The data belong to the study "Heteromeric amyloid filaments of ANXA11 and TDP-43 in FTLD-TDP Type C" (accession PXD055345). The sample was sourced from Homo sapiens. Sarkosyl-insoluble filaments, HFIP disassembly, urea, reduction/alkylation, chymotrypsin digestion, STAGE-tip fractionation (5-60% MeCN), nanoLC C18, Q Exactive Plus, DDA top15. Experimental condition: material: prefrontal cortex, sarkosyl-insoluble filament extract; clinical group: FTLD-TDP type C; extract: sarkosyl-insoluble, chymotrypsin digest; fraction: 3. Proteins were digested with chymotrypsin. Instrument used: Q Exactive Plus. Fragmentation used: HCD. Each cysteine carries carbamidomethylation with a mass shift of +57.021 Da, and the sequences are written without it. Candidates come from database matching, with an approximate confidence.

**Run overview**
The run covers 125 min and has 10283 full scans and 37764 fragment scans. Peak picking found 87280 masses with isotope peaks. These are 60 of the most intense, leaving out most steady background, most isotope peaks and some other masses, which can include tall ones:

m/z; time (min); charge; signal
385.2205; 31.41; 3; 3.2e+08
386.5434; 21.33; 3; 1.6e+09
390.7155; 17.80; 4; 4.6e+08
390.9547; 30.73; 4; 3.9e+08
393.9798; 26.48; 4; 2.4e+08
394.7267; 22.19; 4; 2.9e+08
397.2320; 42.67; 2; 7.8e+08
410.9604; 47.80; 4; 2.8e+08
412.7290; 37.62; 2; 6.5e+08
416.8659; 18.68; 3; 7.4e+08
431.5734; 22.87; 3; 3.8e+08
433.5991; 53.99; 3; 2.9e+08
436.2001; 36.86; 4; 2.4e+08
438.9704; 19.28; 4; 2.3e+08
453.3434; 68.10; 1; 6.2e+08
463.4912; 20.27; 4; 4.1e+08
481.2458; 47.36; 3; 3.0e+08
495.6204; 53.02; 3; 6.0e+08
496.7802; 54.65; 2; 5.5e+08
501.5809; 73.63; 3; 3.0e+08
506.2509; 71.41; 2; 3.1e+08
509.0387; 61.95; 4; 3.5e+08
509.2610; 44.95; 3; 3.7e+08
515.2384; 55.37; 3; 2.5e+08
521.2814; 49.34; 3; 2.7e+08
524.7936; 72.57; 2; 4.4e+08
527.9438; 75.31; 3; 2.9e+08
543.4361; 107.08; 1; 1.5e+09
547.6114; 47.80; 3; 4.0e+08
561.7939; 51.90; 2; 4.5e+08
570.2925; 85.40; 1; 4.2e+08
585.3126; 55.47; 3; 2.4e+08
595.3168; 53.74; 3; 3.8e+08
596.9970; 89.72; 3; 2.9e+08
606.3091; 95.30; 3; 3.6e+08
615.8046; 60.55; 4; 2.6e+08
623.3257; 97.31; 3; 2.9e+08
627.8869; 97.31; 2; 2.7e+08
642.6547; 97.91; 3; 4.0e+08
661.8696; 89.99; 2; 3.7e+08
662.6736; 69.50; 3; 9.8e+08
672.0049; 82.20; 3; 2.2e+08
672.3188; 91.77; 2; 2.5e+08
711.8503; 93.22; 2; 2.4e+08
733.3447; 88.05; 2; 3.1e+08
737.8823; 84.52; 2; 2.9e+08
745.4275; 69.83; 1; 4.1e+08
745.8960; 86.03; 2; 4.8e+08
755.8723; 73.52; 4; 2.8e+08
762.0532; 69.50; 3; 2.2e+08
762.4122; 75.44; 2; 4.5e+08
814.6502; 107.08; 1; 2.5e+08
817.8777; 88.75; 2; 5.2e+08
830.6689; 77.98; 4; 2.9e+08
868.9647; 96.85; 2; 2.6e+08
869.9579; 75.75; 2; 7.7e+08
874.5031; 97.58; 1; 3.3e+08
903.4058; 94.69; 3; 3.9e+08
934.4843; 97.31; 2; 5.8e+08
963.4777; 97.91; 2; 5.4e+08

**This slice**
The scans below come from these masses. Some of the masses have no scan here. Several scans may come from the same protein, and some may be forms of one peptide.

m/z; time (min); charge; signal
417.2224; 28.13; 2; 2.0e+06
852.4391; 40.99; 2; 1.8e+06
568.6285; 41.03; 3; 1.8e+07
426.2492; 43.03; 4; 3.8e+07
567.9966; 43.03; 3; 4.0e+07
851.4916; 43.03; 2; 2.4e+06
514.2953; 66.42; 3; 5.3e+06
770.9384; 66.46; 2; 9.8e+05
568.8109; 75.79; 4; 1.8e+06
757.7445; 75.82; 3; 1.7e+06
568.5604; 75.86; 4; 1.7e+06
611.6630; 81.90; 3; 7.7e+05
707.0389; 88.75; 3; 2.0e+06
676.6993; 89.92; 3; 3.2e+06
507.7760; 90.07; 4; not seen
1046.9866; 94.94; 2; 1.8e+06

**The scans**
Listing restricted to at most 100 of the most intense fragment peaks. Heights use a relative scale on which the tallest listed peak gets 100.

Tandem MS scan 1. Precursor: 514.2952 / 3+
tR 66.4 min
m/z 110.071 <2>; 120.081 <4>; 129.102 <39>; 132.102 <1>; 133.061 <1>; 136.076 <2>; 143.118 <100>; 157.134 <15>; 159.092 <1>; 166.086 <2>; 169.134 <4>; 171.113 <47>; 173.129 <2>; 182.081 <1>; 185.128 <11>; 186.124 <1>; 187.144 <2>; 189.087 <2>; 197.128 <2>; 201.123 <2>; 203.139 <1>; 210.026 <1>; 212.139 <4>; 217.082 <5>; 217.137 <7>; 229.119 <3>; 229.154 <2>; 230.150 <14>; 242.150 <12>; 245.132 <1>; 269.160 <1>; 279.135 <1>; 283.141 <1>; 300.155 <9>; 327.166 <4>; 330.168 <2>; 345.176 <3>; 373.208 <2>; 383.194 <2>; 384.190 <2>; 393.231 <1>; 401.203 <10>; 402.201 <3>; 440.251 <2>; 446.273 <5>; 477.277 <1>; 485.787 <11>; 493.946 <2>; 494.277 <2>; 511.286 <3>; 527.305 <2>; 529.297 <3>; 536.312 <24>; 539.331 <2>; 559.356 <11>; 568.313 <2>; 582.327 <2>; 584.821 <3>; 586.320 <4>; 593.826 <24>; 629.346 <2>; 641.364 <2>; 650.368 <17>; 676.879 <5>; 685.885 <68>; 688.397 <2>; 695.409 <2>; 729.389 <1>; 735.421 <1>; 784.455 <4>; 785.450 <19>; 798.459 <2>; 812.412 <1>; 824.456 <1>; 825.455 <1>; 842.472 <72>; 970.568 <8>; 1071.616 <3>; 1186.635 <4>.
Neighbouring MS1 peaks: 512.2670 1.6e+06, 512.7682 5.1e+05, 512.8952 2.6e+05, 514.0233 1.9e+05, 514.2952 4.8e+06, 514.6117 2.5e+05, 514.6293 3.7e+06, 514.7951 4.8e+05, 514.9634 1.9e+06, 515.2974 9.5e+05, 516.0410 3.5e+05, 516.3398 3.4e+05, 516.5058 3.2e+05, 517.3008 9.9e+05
Peak assignments:
| m/z | ion |
|---|---|
| 132.102 | y(1) +L |
| 446.273 | y(4) +RTG |
| 559.356 | y(5) +I |
| 688.397 | y(6) +E |
| 785.450 | y(7) +P |
| 393.231 | y(7) 2+ |
| 842.472 | y(8) +G |
| 970.568 | y(9) +K |
| 485.787 | y(9) 2+ |
| 1071.616 | y(10) +T |
| 536.312 | y(10) 2+ |
| 1186.635 | y(11) +D |
| 593.826 | y(11) 2+ |
| 650.368 | y(12) 2+ +L |
| 685.885 | y(13) 2+ +A |
| 735.421 | y(14) 2+ +V |
| 171.113 | b(2) +AV |
| 242.150 | b(3) +A |
| 676.879 | b(13) 2+ |
| 824.456 | y(8)-H2O |
| 477.277 | y(9)-NH3 2+ |
| 527.305 | y(10)-H2O 2+ |
| 584.821 | y(11)-H2O 2+ |
| 641.364 | y(12)-H2O 2+ |
| 143.118 | a(2) |
| 157.134 | internal AL-CO |
| 185.128 | internal AL |
| 186.124 | internal KG |
| 189.087 | internal DT-CO |
| 201.123 | internal LD-CO |
| 212.139 | internal TK-H2O |
| 217.082 | internal DT |
| 229.119 | internal LD |
| 230.150 | internal TK |
| 300.155 | internal ALD |
| 327.166 | internal DTK-H2O |
| 330.168 | internal LDT |
| 345.176 | internal DTK |
| 401.203 | internal ALDT |
| 402.201 | internal DTKG |
Plausible peptides:
1. AVALDTKGPEIRTGL [high, 99%]
Source protein: Pyruvate kinase PKM (PKM, P14618)

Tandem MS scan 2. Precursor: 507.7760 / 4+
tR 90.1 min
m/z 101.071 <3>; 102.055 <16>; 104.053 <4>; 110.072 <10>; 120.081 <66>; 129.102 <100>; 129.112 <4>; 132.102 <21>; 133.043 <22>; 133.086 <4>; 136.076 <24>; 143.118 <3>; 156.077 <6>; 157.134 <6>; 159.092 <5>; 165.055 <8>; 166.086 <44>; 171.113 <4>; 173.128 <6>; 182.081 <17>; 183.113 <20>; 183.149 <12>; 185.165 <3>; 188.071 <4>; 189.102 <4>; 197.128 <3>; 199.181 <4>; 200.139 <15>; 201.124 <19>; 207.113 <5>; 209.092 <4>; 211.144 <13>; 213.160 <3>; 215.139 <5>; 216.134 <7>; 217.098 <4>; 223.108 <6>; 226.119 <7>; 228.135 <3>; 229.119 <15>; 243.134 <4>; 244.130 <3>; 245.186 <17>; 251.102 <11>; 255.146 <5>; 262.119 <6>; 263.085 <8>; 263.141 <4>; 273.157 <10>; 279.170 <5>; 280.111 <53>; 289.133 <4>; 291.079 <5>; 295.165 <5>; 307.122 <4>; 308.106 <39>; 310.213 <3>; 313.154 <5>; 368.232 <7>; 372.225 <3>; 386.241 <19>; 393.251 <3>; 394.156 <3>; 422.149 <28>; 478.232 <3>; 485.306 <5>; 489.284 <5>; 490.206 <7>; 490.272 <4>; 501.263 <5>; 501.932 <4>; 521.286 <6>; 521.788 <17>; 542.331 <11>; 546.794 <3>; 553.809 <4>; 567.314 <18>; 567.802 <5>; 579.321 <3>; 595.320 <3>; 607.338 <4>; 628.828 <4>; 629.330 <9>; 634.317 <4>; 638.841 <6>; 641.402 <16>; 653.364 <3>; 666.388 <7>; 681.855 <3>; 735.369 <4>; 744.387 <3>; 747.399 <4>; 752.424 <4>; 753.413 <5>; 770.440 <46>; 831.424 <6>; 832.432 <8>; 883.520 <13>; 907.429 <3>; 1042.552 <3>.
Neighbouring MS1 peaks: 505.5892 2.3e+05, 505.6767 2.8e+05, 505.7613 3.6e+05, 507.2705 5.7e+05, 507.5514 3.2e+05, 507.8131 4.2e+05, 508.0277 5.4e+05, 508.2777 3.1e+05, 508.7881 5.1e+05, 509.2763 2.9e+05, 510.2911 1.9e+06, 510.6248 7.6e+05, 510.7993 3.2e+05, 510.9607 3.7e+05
Peak assignments:
| m/z | ion |
|---|---|
| 182.081 | y(1) +Y |
| 295.165 | y(2) +I |
| 567.314 | y(5) +GSK |
| 666.388 | y(6) +V |
| 229.119 | b(2) +LD |
| 634.317 | b(5) +YKN |
| 747.399 | b(6) +I |
| 907.429 | b(7) +C |
| 567.802 | b(9) 2+ +KV |
| 681.855 | b(11) 2+ +VE |
| 201.124 | a(2) |
| 102.055 | imm. E |
| 133.043 | imm. C(cam) |
| 136.076 | imm. Y |
Plausible peptides:
1. LDYKNICKVVEVGSKIY [fairly high, 90%]
Source protein: Pyruvate kinase PKM (PKM, P14618)

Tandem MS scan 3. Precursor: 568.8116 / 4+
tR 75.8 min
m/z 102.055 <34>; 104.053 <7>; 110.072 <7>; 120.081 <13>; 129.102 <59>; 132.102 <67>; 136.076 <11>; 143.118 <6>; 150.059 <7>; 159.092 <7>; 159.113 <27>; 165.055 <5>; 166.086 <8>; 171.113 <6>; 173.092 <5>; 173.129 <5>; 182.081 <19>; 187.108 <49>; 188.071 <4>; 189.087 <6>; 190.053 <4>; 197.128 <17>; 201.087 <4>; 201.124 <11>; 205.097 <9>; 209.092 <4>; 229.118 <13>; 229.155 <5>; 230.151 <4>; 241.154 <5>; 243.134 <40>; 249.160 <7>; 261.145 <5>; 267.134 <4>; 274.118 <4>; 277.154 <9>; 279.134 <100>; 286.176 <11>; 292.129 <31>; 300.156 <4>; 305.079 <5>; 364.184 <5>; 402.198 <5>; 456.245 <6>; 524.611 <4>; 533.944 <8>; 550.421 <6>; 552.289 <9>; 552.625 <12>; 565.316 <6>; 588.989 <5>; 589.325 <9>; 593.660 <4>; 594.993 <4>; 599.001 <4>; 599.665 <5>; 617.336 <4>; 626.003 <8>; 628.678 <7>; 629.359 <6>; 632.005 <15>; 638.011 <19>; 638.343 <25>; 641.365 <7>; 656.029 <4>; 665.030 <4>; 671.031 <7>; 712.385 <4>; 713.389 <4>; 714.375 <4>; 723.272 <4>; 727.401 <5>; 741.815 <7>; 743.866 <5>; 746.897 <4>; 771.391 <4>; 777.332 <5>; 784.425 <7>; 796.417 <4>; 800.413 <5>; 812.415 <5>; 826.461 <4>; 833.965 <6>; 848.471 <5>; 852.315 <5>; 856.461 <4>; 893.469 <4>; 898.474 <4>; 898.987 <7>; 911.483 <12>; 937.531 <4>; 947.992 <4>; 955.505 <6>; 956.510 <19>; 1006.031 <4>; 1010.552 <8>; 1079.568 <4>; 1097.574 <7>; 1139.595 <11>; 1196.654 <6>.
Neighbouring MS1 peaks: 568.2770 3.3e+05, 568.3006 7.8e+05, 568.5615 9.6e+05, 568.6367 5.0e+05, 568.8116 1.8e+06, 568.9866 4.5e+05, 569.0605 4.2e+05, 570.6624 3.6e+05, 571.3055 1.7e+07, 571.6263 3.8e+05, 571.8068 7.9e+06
Peak assignments:
| m/z | ion |
|---|---|
| 132.102 | y(1) +L |
| 261.145 | y(2) +E |
| 173.092 | b(3) 2+ +DTK |
| 402.198 | b(4) +G |
| 641.365 | b(12) 2+ |
| 856.461 | b(17) 2+ |
| 594.993 | b(18) 3+ +A |
| 956.510 | b(19) 2+ +E |
| 638.011 | b(19) 3+ |
| 1006.031 | b(20) 2+ +V |
| 671.031 | b(20) 3+ |
| 243.134 | y(2)-H2O |
| 955.505 | y(19)-NH3 2+ |
| 947.992 | b(19)-NH3 2+ |
| 189.087 | a(2) |
| 102.055 | imm. E |
| 638.343 | b(19) 3+ 13C |
Plausible peptides:
1. DTKGPEIRTGLIKGSGTAEVEL via the M+1 peak [fairly high, 90%]
Source protein: Pyruvate kinase PKM (PKM, P14618)

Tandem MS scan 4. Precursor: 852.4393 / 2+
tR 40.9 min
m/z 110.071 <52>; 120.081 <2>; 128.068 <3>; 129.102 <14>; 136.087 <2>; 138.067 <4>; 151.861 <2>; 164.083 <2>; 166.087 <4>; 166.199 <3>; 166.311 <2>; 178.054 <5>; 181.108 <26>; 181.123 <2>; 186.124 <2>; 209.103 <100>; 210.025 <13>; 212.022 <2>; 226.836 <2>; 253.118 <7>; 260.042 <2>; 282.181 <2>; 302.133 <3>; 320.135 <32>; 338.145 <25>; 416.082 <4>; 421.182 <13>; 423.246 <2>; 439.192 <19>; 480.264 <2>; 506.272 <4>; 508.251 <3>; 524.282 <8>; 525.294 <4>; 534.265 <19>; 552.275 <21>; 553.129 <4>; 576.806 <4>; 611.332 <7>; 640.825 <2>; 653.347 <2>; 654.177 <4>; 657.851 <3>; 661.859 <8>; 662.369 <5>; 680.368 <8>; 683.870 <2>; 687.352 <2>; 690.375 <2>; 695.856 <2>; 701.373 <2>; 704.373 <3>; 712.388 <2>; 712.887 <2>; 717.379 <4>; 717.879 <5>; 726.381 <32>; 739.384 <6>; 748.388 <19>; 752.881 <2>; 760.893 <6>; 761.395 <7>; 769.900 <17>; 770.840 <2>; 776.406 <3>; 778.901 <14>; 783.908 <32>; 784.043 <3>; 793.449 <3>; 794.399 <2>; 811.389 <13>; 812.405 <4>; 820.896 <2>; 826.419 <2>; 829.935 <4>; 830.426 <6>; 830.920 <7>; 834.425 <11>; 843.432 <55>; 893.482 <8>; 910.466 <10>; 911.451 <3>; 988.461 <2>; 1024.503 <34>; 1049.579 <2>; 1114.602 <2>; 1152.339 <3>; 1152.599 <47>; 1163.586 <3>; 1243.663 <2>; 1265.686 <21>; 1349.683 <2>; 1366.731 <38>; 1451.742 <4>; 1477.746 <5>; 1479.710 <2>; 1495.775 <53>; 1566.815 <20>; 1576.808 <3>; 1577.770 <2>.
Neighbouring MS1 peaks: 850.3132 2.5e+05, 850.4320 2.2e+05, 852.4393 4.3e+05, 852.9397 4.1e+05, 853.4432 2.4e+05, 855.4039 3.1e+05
Peak assignments:
| m/z | ion |
|---|---|
| 166.087 | y(1) +F |
| 253.118 | y(2) +S |
| 811.389 | y(7) |
| 910.466 | y(8) +V |
| 1024.503 | y(9) +N |
| 1152.599 | y(10) +K |
| 576.806 | y(10) 2+ |
| 1265.686 | y(11) +I |
| 1366.731 | y(12) +T |
| 683.870 | y(12) 2+ |
| 1495.775 | y(13) +E |
| 748.388 | y(13) 2+ |
| 1566.815 | y(14) +A |
| 783.908 | y(14) 2+ |
| 209.103 | b(2) +HA |
| 338.145 | b(3) +E |
| 439.192 | b(4) +T |
| 552.275 | b(5) +I |
| 680.368 | b(6) +K |
| 893.482 | b(8) +NV |
| 1049.579 | b(9) +R |
| 525.294 | b(9) 2+ |
| 611.332 | b(11) 2+ +TA |
| 661.859 | b(12) 2+ +T |
| 1451.742 | b(13) +E |
| 726.381 | b(13) 2+ |
| 769.900 | b(14) 2+ +S |
| 1477.746 | y(13)-H2O |
| 739.384 | y(13)-H2O 2+ |
| 320.135 | b(3)-H2O |
| 421.182 | b(4)-H2O |
| 534.265 | b(5)-H2O |
| 662.369 | b(6)-H2O |
| 776.406 | b(7)-H2O |
| 653.347 | b(12)-NH3 2+ |
| 717.379 | b(13)-H2O 2+ |
| 717.879 | b(13)-NH3 2+ |
| 760.893 | b(14)-H2O 2+ |
| 761.395 | b(14)-NH3 2+ |
| 181.108 | a(2) |
| 524.282 | a(5) |
| 843.432 | prec-H2O 2+ |
| 302.133 | internal AET |
| 110.071 | imm. H |
| 120.081 | imm. F |
Plausible peptides:
1. HAETIKNVRTATESF [high, 99%]
Source protein: Pyruvate kinase PKM (PKM, P14618)

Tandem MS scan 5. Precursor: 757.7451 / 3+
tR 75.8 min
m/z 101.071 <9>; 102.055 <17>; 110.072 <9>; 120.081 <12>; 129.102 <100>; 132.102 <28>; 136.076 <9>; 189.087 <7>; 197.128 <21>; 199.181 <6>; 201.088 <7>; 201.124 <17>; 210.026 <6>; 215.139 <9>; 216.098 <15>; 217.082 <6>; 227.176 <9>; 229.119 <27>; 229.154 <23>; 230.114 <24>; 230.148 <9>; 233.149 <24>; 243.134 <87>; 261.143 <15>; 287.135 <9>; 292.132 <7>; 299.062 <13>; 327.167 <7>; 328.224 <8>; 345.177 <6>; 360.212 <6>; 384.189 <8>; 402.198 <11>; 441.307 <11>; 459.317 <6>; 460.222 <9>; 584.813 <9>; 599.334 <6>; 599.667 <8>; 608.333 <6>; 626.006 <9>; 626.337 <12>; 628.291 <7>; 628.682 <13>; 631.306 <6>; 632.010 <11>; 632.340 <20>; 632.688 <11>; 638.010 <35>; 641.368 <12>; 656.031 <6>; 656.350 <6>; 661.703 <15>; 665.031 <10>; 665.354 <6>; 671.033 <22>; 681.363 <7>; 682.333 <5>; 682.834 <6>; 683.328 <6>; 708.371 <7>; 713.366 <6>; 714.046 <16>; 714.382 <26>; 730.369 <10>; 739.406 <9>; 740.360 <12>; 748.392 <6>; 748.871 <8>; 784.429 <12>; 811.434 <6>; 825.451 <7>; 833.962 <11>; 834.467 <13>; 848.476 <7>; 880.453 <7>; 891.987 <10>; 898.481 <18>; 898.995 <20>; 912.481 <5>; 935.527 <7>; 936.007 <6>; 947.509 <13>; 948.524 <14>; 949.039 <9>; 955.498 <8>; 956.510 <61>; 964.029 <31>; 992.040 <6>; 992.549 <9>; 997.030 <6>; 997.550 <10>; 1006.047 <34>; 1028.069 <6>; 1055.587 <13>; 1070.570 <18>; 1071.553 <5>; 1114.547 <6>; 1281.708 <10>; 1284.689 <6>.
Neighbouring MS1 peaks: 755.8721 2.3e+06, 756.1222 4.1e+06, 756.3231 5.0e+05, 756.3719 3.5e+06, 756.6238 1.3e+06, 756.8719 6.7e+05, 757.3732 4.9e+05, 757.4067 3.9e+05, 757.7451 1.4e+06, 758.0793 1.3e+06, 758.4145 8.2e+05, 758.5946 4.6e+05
Peak assignments:
| m/z | ion |
|---|---|
| 132.102 | y(1) +L |
| 261.143 | y(2) +E |
| 360.212 | y(3) +V |
| 935.527 | y(18) 2+ |
| 964.029 | y(19) 2+ +G |
| 1028.069 | y(20) 2+ +K |
| 217.082 | b(2) +DT |
| 345.177 | b(3) +K |
| 402.198 | b(4) +G |
| 628.291 | b(6) +PE |
| 584.813 | b(11) 2+ |
| 1281.708 | b(12) +I |
| 641.368 | b(12) 2+ |
| 891.987 | b(18) 2+ |
| 956.510 | b(19) 2+ +E |
| 1006.047 | b(20) 2+ +V |
| 1070.570 | b(21) 2+ +E |
| 243.134 | y(2)-H2O |
| 955.498 | y(19)-NH3 2+ |
| 327.167 | b(3)-H2O |
| 384.189 | b(4)-H2O |
| 880.453 | b(8)-NH3 |
| 947.509 | b(19)-H2O 2+ |
| 997.030 | b(20)-H2O 2+ |
| 189.087 | a(2) |
| 230.114 | internal GTA |
| 102.055 | imm. E |
Plausible peptides:
1. DTKGPEIRTGLIKGSGTAEVEL [fairly high, 90%]
Source protein: Pyruvate kinase PKM (PKM, P14618)

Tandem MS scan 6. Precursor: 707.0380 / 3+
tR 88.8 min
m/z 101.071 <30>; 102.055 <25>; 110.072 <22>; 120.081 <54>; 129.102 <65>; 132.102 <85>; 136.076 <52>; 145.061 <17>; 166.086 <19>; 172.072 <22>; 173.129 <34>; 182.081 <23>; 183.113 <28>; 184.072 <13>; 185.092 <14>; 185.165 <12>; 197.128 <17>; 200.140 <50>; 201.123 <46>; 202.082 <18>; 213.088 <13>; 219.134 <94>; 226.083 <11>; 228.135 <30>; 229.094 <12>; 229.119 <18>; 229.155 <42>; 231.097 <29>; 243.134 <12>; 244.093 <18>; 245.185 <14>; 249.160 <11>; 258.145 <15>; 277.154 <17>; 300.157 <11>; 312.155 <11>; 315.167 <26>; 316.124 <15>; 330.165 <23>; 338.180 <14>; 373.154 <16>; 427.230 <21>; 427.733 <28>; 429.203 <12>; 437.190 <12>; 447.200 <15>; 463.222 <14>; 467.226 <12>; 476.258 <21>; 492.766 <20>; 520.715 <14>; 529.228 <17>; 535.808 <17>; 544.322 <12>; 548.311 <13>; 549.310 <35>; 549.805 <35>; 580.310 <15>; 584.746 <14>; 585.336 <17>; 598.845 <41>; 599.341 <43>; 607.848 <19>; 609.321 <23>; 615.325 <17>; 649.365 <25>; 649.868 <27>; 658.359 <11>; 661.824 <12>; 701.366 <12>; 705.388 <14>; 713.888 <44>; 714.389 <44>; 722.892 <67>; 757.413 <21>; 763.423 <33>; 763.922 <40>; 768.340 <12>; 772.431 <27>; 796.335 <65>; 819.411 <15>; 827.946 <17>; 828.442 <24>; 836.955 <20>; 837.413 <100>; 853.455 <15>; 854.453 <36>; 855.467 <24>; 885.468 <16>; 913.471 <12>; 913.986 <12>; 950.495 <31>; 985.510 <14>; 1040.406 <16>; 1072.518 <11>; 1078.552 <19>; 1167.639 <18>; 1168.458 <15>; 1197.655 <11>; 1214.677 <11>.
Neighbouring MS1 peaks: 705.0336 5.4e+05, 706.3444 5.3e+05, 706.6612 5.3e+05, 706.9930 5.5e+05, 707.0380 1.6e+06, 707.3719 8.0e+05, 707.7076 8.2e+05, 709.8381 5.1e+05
Peak assignments:
| m/z | ion |
|---|---|
| 132.102 | y(1) +L |
| 219.134 | y(2) +S |
| 228.135 | b(2) +QV |
| 855.467 | b(8) |
| 1214.677 | b(11) +FLV |
| 607.848 | b(11) 2+ |
| 722.892 | b(13) 2+ +TE |
| 772.431 | b(14) 2+ +V |
| 836.955 | b(15) 2+ +E |
| 201.123 | y(2)-H2O |
| 258.145 | y(3)-H2O |
| 315.167 | y(4)-H2O |
| 429.203 | y(5)-H2O |
| 985.510 | b(9)-NH3 |
| 492.766 | b(9)-H2O 2+ |
| 549.310 | b(10)-H2O 2+ |
| 549.805 | b(10)-NH3 2+ |
| 1197.655 | b(11)-NH3 |
| 598.845 | b(11)-H2O 2+ |
| 599.341 | b(11)-NH3 2+ |
| 649.365 | b(12)-H2O 2+ |
| 649.868 | b(12)-NH3 2+ |
| 713.888 | b(13)-H2O 2+ |
| 714.389 | b(13)-NH3 2+ |
| 763.423 | b(14)-H2O 2+ |
| 763.922 | b(14)-NH3 2+ |
| 827.946 | b(15)-H2O 2+ |
| 828.442 | b(15)-NH3 2+ |
| 885.468 | b(16)-NH3 2+ |
| 913.471 | b(17)-H2O 2+ |
| 101.071 | a(1) |
| 200.140 | a(2) |
| 701.366 | prec-NH3 3+ |
| 145.061 | internal GS |
| 172.072 | internal NG |
| 184.072 | internal GGS-H2O |
| 202.082 | internal GGS |
| 213.088 | internal TE-H2O |
| 226.083 | internal EN-H2O |
| 229.094 | internal NGG |
| 229.119 | internal EV |
| 231.097 | internal TE |
| 244.093 | internal EN |
| 312.155 | internal VTE-H2O |
| 316.124 | internal NGGS |
| 330.165 | internal VTE |
| 102.055 | imm. E |
| 120.081 | imm. F |
Plausible peptides:
1. QVKQKGADFLVTEVENGGSL [fairly high, 90%]
Source protein: Pyruvate kinase PKM (PKM, P14618)

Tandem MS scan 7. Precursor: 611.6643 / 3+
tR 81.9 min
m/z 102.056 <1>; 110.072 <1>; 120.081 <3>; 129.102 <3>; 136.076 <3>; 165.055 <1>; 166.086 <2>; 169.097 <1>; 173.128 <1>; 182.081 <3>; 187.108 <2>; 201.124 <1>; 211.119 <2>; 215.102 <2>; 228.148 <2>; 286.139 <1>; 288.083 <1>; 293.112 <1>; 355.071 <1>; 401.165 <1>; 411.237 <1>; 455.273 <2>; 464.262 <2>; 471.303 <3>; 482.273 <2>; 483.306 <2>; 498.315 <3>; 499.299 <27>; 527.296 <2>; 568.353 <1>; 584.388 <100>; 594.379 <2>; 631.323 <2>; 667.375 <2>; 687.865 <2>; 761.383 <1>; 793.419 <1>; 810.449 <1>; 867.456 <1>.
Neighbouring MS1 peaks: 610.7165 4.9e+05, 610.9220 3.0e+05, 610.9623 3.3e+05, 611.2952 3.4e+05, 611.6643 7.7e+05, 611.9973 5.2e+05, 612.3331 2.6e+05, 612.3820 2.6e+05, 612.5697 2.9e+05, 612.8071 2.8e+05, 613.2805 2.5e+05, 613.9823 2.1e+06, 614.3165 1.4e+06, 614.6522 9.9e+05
Peak assignments:
| m/z | ion |
|---|---|
| 166.086 | y(1) +F |
| 793.419 | y(7) |
| 667.375 | y(12) 2+ |
| 867.456 | y(16) 2+ |
| 215.102 | b(2) +VD |
| 187.108 | a(2) |
| 120.081 | imm. F |
Plausible peptides:
1. VDDGLISLQVKQKGADF [fairly high, 90%]
Source protein: Pyruvate kinase PKM (PKM, P14618)

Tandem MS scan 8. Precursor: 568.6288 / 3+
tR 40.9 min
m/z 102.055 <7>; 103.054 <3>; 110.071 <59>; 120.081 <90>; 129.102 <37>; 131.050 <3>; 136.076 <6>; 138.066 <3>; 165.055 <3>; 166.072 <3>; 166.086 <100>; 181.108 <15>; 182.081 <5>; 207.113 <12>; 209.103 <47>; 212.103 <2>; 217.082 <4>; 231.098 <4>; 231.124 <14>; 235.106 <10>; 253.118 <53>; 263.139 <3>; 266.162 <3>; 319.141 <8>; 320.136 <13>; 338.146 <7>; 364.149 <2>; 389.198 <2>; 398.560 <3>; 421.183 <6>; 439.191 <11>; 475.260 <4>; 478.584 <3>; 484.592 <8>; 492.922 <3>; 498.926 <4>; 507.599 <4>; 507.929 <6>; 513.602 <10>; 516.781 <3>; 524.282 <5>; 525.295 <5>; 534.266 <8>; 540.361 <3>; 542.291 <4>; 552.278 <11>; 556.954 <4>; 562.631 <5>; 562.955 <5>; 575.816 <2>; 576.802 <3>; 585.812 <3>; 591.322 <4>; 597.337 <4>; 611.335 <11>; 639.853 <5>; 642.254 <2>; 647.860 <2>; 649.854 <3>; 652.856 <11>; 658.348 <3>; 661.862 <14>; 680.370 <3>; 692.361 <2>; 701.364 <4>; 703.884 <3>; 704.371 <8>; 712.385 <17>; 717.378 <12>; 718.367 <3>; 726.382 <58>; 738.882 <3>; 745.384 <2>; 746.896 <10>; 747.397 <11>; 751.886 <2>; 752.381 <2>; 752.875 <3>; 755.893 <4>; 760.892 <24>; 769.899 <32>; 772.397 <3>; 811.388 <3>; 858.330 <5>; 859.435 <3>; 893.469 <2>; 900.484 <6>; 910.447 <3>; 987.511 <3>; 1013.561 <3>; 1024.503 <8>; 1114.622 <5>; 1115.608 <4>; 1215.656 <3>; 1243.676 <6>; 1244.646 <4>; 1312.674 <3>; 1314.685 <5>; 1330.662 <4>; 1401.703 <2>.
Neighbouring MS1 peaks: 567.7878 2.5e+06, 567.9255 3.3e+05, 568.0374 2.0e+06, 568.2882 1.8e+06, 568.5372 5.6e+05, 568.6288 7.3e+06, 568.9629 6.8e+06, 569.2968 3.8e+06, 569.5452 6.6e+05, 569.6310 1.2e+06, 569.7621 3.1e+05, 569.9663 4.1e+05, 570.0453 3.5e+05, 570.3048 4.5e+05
The same neutral mass as scan 4, in a different charge state and at about the same time. Shared peaks include that scan's b(12) 2+, b(13) 2+, b(14) 2+, y(1), y(2), y(7), y(9) and y(10) 2+.
Peak assignments:
| m/z | ion |
|---|---|
| 166.086 | y(1) +F |
| 253.118 | y(2) +S |
| 811.388 | y(7) |
| 1024.503 | y(9) +NV |
| 576.802 | y(10) 2+ +K |
| 209.103 | b(2) +HA |
| 338.146 | b(3) +E |
| 439.191 | b(4) +T |
| 552.278 | b(5) +I |
| 680.370 | b(6) +K |
| 525.295 | b(9) 2+ +NVR |
| 575.816 | b(10) 2+ +T |
| 611.335 | b(11) 2+ +A |
| 661.862 | b(12) 2+ +T |
| 726.382 | b(13) 2+ +E |
| 769.899 | b(14) 2+ +S |
| 235.106 | y(2)-H2O |
| 364.149 | y(3)-H2O |
| 320.136 | b(3)-H2O |
| 421.183 | b(4)-H2O |
| 534.266 | b(5)-H2O |
| 389.198 | b(7)-NH3 2+ |
| 516.781 | b(9)-NH3 2+ |
| 652.856 | b(12)-H2O 2+ |
| 717.378 | b(13)-H2O 2+ |
| 760.892 | b(14)-H2O 2+ |
| 181.108 | a(2) |
| 524.282 | a(5) |
| 562.955 | prec-NH3 3+ |
| 217.082 | internal ES |
| 231.098 | internal ET |
| 102.055 | imm. E |
| 110.071 | imm. H |
| 120.081 | imm. F |
Plausible peptides:
1. HAETIKNVRTATESF [high, 99%]
Source protein: Pyruvate kinase PKM (PKM, P14618)

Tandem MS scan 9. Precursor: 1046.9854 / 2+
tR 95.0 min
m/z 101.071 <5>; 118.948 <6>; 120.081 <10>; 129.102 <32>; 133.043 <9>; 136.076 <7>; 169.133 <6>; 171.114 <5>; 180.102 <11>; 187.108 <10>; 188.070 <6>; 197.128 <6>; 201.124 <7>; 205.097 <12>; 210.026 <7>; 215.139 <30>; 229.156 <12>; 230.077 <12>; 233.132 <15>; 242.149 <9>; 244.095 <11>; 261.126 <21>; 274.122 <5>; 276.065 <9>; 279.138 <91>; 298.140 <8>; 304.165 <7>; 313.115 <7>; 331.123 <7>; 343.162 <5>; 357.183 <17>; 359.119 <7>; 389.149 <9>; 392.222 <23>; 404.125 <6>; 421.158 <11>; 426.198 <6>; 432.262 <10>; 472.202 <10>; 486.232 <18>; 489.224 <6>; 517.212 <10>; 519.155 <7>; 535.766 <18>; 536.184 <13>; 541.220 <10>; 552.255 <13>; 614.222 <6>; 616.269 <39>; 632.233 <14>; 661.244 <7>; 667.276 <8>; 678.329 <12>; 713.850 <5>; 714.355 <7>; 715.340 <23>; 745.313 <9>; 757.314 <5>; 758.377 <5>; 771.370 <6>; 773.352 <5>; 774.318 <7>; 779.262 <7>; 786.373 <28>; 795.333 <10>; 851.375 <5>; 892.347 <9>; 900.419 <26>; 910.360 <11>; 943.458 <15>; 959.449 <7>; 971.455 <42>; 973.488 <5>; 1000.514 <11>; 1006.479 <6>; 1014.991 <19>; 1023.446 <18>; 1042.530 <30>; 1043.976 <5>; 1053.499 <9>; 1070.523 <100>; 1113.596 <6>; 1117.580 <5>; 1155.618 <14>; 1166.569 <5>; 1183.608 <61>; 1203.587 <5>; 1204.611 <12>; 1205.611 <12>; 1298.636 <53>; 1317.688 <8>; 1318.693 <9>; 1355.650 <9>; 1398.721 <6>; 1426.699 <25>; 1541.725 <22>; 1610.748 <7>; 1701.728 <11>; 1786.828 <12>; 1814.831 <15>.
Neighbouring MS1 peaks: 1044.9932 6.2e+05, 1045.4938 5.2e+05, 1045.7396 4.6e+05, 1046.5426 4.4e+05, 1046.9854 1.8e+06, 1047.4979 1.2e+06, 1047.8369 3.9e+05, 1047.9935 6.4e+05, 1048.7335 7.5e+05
Peak assignments:
| m/z | ion |
|---|---|
| 279.138 | y(2) +M(ox)L |
| 392.222 | y(3) +I |
| 552.255 | y(4) +C |
| 667.276 | y(5) +D |
| 795.333 | y(7) +GA |
| 910.360 | y(8) +D |
| 1023.446 | y(9) +L |
| 357.183 | b(3) +RAE |
| 616.269 | b(6) +GSD |
| 715.340 | b(7) +V |
| 786.373 | b(8) +A |
| 900.419 | b(9) +N |
| 971.455 | b(10) +A |
| 486.232 | b(10) 2+ |
| 1070.523 | b(11) +V |
| 535.766 | b(11) 2+ |
| 1183.608 | b(12) +L |
| 1298.636 | b(13) +D |
| 1355.650 | b(14) +G |
| 678.329 | b(14) 2+ |
| 1426.699 | b(15) +A |
| 713.850 | b(15) 2+ |
| 1541.725 | b(16) +D |
| 771.370 | b(16) 2+ |
| 1701.728 | b(17) +C |
| 851.375 | b(17) 2+ |
| 1814.831 | b(18) +I |
| 215.139 | y(2)-CH4SO |
| 261.126 | y(2)-H2O |
| 892.347 | y(8)-H2O |
| 959.449 | y(9)-CH4SO |
| 1053.499 | b(11)-NH3 |
| 1166.569 | b(12)-NH3 |
| 758.377 | a(8) |
| 943.458 | a(10) |
| 1042.530 | a(11) |
| 1155.618 | a(12) |
| 1786.828 | a(18) |
| 1014.991 | prec-CH4SO 2+ |
| 171.114 | internal VA |
| 244.095 | internal DGA |
| 274.122 | internal CI |
| 276.065 | internal DC |
| 359.119 | internal DGAD |
| 389.149 | internal DCI |
| 404.125 | internal GADC |
| 421.158 | internal CIM(ox) |
| 536.184 | internal DCIM(ox) |
| 133.043 | imm. C(cam) |
| 714.355 | b(15) 2+ 13C |
Plausible peptides:
1. RAEGSDVANAVLDGADCIM(ox)L [high, 99%]
Source protein: Pyruvate kinase PKM (PKM, P14618)

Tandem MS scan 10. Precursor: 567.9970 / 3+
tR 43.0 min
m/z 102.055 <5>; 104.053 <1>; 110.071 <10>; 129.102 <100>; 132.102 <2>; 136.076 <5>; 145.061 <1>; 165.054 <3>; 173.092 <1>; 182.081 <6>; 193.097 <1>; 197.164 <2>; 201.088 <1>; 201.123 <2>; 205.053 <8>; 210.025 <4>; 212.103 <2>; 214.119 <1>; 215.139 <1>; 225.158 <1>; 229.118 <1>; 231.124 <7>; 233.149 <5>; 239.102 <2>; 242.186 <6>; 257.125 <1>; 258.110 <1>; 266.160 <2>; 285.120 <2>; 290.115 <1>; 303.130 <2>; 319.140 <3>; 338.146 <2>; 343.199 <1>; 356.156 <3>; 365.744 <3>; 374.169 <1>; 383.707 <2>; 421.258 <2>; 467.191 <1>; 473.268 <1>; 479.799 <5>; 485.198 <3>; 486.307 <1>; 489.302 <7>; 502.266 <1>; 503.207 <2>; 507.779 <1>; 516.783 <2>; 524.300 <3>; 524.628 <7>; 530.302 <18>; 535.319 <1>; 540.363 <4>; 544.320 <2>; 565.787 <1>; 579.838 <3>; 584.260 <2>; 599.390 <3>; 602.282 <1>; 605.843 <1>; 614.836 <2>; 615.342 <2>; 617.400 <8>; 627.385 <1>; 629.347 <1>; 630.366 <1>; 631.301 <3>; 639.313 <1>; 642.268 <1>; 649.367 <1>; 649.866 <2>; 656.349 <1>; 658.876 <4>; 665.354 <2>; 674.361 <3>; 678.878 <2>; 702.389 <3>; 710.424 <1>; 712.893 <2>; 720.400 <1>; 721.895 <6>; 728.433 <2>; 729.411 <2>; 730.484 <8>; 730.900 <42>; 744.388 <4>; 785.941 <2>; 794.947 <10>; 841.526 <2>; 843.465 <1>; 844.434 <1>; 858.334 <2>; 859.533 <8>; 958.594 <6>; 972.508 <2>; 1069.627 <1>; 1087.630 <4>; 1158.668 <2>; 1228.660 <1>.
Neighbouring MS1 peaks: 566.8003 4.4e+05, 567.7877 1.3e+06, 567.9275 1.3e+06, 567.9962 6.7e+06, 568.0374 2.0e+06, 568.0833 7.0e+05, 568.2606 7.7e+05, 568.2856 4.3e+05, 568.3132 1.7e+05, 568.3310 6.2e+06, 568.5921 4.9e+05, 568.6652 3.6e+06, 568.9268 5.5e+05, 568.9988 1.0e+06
Peak assignments:
| m/z | ion |
|---|---|
| 132.102 | y(1) +L |
| 233.149 | y(2) +T |
| 489.302 | y(5) +KGA |
| 617.400 | y(6) +K |
| 730.484 | y(7) +L |
| 365.744 | y(7) 2+ |
| 859.533 | y(8) +E |
| 958.594 | y(9) +V |
| 479.799 | y(9) 2+ |
| 1087.630 | y(10) +E |
| 544.320 | y(10) 2+ |
| 1158.668 | y(11) +A |
| 579.838 | y(11) 2+ |
| 630.366 | y(12) 2+ +T |
| 658.876 | y(13) 2+ +G |
| 702.389 | y(14) 2+ +S |
| 730.900 | y(15) 2+ +G |
| 794.947 | y(16) 2+ +K |
| 530.302 | y(16) 3+ |
| 242.186 | b(2) +IK |
| 615.342 | b(7) |
| 744.388 | b(8) +E |
| 843.465 | b(9) +V |
| 972.508 | b(10) +E |
| 785.941 | b(16) 2+ |
| 215.139 | y(2)-H2O |
| 343.199 | y(4)-H2O |
| 599.390 | y(6)-H2O |
| 421.258 | y(8)-H2O 2+ |
| 1069.627 | y(10)-H2O |
| 535.319 | y(10)-H2O 2+ |
| 649.866 | y(13)-H2O 2+ |
| 721.895 | y(15)-H2O 2+ |
| 225.158 | b(2)-NH3 |
| 303.130 | internal GSGT |
| 102.055 | imm. E |
Plausible peptides:
1. IKGSGTAEVELKKGATL [high, 99%]
Source protein: Pyruvate kinase PKM (PKM, P14618)

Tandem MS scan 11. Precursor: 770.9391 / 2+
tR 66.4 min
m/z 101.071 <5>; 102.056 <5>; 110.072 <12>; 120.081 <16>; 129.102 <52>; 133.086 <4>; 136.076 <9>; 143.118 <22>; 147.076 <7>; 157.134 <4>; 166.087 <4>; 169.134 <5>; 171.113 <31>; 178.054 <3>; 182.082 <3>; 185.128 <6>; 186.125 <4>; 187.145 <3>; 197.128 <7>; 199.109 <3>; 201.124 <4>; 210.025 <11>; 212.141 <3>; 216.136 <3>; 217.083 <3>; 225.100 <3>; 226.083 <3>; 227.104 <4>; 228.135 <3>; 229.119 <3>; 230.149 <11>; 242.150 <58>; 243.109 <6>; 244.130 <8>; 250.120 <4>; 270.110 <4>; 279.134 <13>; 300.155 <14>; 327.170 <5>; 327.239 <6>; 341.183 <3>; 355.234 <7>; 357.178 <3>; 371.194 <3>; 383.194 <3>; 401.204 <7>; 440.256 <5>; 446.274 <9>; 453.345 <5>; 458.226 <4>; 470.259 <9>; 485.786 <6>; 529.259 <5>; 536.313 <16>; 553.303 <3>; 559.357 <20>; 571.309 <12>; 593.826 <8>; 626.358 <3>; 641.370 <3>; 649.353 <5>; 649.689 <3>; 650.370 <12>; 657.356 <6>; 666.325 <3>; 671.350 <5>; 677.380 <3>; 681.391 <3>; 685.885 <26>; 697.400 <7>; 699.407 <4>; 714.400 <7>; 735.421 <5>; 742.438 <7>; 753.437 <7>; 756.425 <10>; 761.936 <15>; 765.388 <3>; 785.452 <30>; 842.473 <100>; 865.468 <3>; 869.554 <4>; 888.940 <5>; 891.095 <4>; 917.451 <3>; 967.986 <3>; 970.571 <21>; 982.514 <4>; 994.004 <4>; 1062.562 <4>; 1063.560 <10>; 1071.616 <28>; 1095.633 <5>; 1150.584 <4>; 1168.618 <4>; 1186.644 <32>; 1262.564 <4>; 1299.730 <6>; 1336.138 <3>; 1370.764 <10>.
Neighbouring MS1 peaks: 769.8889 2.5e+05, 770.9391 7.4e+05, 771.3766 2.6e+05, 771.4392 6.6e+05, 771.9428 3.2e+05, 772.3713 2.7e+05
The same neutral mass as scan 1, at another charge and at about the same time. Recurring here: scan 1's y(9) 2+, y(10), y(10) 2+, y(11), y(11) 2+, y(12) 2+, y(13) 2+ and y(14) 2+.
Peak assignments:
| m/z | ion |
|---|---|
| 446.274 | y(4) |
| 559.357 | y(5) +I |
| 785.452 | y(7) +PE |
| 842.473 | y(8) +G |
| 970.571 | y(9) +K |
| 485.786 | y(9) 2+ |
| 1071.616 | y(10) +T |
| 536.313 | y(10) 2+ |
| 1186.644 | y(11) +D |
| 593.826 | y(11) 2+ |
| 1299.730 | y(12) +L |
| 650.370 | y(12) 2+ |
| 1370.764 | y(13) +A |
| 685.885 | y(13) 2+ |
| 735.421 | y(14) 2+ +V |
| 171.113 | b(2) +AV |
| 242.150 | b(3) +A |
| 355.234 | b(4) +L |
| 470.259 | b(5) +D |
| 571.309 | b(6) +T |
| 699.407 | b(7) +K |
| 756.425 | b(8) +G |
| 982.514 | b(10) +PE |
| 626.358 | b(12) 2+ +IR |
| 553.303 | b(6)-H2O |
| 681.391 | b(7)-H2O |
| 143.118 | a(2) |
| 327.239 | a(4) |
| 761.936 | prec-H2O 2+ |
| 157.134 | internal AL-CO |
| 185.128 | internal AL |
| 186.125 | internal KG |
| 199.109 | internal PE-CO |
| 201.124 | internal LD-CO |
| 212.141 | internal TK-H2O |
| 217.083 | internal DT |
| 227.104 | internal PE |
| 229.119 | internal LD |
| 230.149 | internal TK |
| 300.155 | internal ALD |
| 401.204 | internal ALDT |
| 102.056 | imm. E |
Plausible peptides:
1. AVALDTKGPEIRTGL [high, 99%]
Source protein: Pyruvate kinase PKM (PKM, P14618)

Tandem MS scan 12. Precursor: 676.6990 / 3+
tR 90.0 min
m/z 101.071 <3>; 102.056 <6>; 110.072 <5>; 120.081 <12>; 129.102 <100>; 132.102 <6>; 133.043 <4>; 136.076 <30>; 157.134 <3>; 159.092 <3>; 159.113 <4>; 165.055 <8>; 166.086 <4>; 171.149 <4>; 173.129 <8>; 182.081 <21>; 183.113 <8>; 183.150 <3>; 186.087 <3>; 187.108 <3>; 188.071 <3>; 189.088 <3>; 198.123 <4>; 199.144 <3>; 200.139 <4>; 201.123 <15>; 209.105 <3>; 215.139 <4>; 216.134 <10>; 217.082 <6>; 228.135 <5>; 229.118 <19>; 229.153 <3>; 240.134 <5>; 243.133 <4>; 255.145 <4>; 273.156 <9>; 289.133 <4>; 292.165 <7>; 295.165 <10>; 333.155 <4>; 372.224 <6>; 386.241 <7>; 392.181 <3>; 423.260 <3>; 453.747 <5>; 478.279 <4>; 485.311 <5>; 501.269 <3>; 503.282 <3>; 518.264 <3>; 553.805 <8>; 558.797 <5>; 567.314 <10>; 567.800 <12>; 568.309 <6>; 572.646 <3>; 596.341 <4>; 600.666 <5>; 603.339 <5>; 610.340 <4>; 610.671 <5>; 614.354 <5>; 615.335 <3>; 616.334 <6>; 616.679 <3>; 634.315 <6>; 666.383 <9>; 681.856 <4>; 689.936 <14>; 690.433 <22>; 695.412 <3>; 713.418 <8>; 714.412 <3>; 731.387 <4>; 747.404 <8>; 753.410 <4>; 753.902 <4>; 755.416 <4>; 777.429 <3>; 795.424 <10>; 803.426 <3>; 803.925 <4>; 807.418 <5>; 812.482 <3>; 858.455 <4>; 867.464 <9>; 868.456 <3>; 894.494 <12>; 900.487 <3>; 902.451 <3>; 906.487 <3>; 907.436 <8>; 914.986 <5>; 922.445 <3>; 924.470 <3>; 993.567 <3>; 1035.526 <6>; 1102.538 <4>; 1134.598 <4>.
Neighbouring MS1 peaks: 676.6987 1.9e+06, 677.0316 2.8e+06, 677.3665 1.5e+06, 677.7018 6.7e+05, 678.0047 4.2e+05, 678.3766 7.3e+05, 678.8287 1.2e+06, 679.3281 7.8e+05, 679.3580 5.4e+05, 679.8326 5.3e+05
The same neutral mass as scan 2, at another charge and at about the same time. Recurring here: that scan's b(6), b(7), b(9) 2+, b(11) 2+, y(1), y(2), y(5) and y(6).
Peak assignments:
| m/z | ion |
|---|---|
| 182.081 | y(1) +Y |
| 295.165 | y(2) +I |
| 423.260 | y(3) +K |
| 567.314 | y(5) +GS |
| 666.383 | y(6) +V |
| 795.424 | y(7) +E |
| 894.494 | y(8) +V |
| 993.567 | y(9) +V |
| 900.487 | y(15) 2+ |
| 600.666 | y(15) 3+ |
| 229.118 | b(2) +LD |
| 392.181 | b(3) +Y |
| 634.315 | b(5) +KN |
| 747.404 | b(6) +I |
| 907.436 | b(7) +C |
| 1035.526 | b(8) +K |
| 518.264 | b(8) 2+ |
| 1134.598 | b(9) +V |
| 567.800 | b(9) 2+ |
| 681.856 | b(11) 2+ +VE |
| 731.387 | b(12) 2+ +V |
| 803.426 | b(14) 2+ +GS |
| 867.464 | b(15) 2+ +K |
| 558.797 | b(9)-H2O 2+ |
| 858.455 | b(15)-H2O 2+ |
| 201.123 | a(2) |
| 255.145 | internal GSK-H2O |
| 273.156 | internal GSK |
| 372.224 | internal VGSK |
| 386.241 | internal GSKI |
| 102.056 | imm. E |
| 133.043 | imm. C(cam) |
| 136.076 | imm. Y |
| 803.925 | b(14) 2+ 13C |
Plausible peptides:
1. LDYKNICKVVEVGSKIY [high, 99%]
Source protein: Pyruvate kinase PKM (PKM, P14618)

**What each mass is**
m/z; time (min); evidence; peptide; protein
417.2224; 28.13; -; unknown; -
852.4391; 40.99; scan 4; HAETIKNVRTATESF; PKM
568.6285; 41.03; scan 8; HAETIKNVRTATESF; PKM
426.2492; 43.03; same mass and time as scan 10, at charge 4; IKGSGTAEVELKKGATL; PKM
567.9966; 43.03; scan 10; IKGSGTAEVELKKGATL; PKM
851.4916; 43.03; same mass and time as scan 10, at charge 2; IKGSGTAEVELKKGATL; PKM
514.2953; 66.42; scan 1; AVALDTKGPEIRTGL; PKM
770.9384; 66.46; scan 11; AVALDTKGPEIRTGL; PKM
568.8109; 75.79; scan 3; DTKGPEIRTGLIKGSGTAEVEL via the M+1 peak; PKM
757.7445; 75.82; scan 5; DTKGPEIRTGLIKGSGTAEVEL; PKM
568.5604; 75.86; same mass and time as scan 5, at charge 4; DTKGPEIRTGLIKGSGTAEVEL; PKM
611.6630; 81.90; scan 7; VDDGLISLQVKQKGADF; PKM
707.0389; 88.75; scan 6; QVKQKGADFLVTEVENGGSL; PKM
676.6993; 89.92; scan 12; LDYKNICKVVEVGSKIY; PKM
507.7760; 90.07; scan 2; LDYKNICKVVEVGSKIY; PKM
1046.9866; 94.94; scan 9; RAEGSDVANAVLDGADCIM(ox)L; PKM

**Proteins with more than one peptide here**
- Scans 1, 2, 3, 4, 5, 6, 7, 8, 9, 10, 11 and 12: 8 peptides of Pyruvate kinase PKM (PKM, P14618). These scans cover residues 84-98, 109-140, 159-203 and 342-361 of its 531 residues.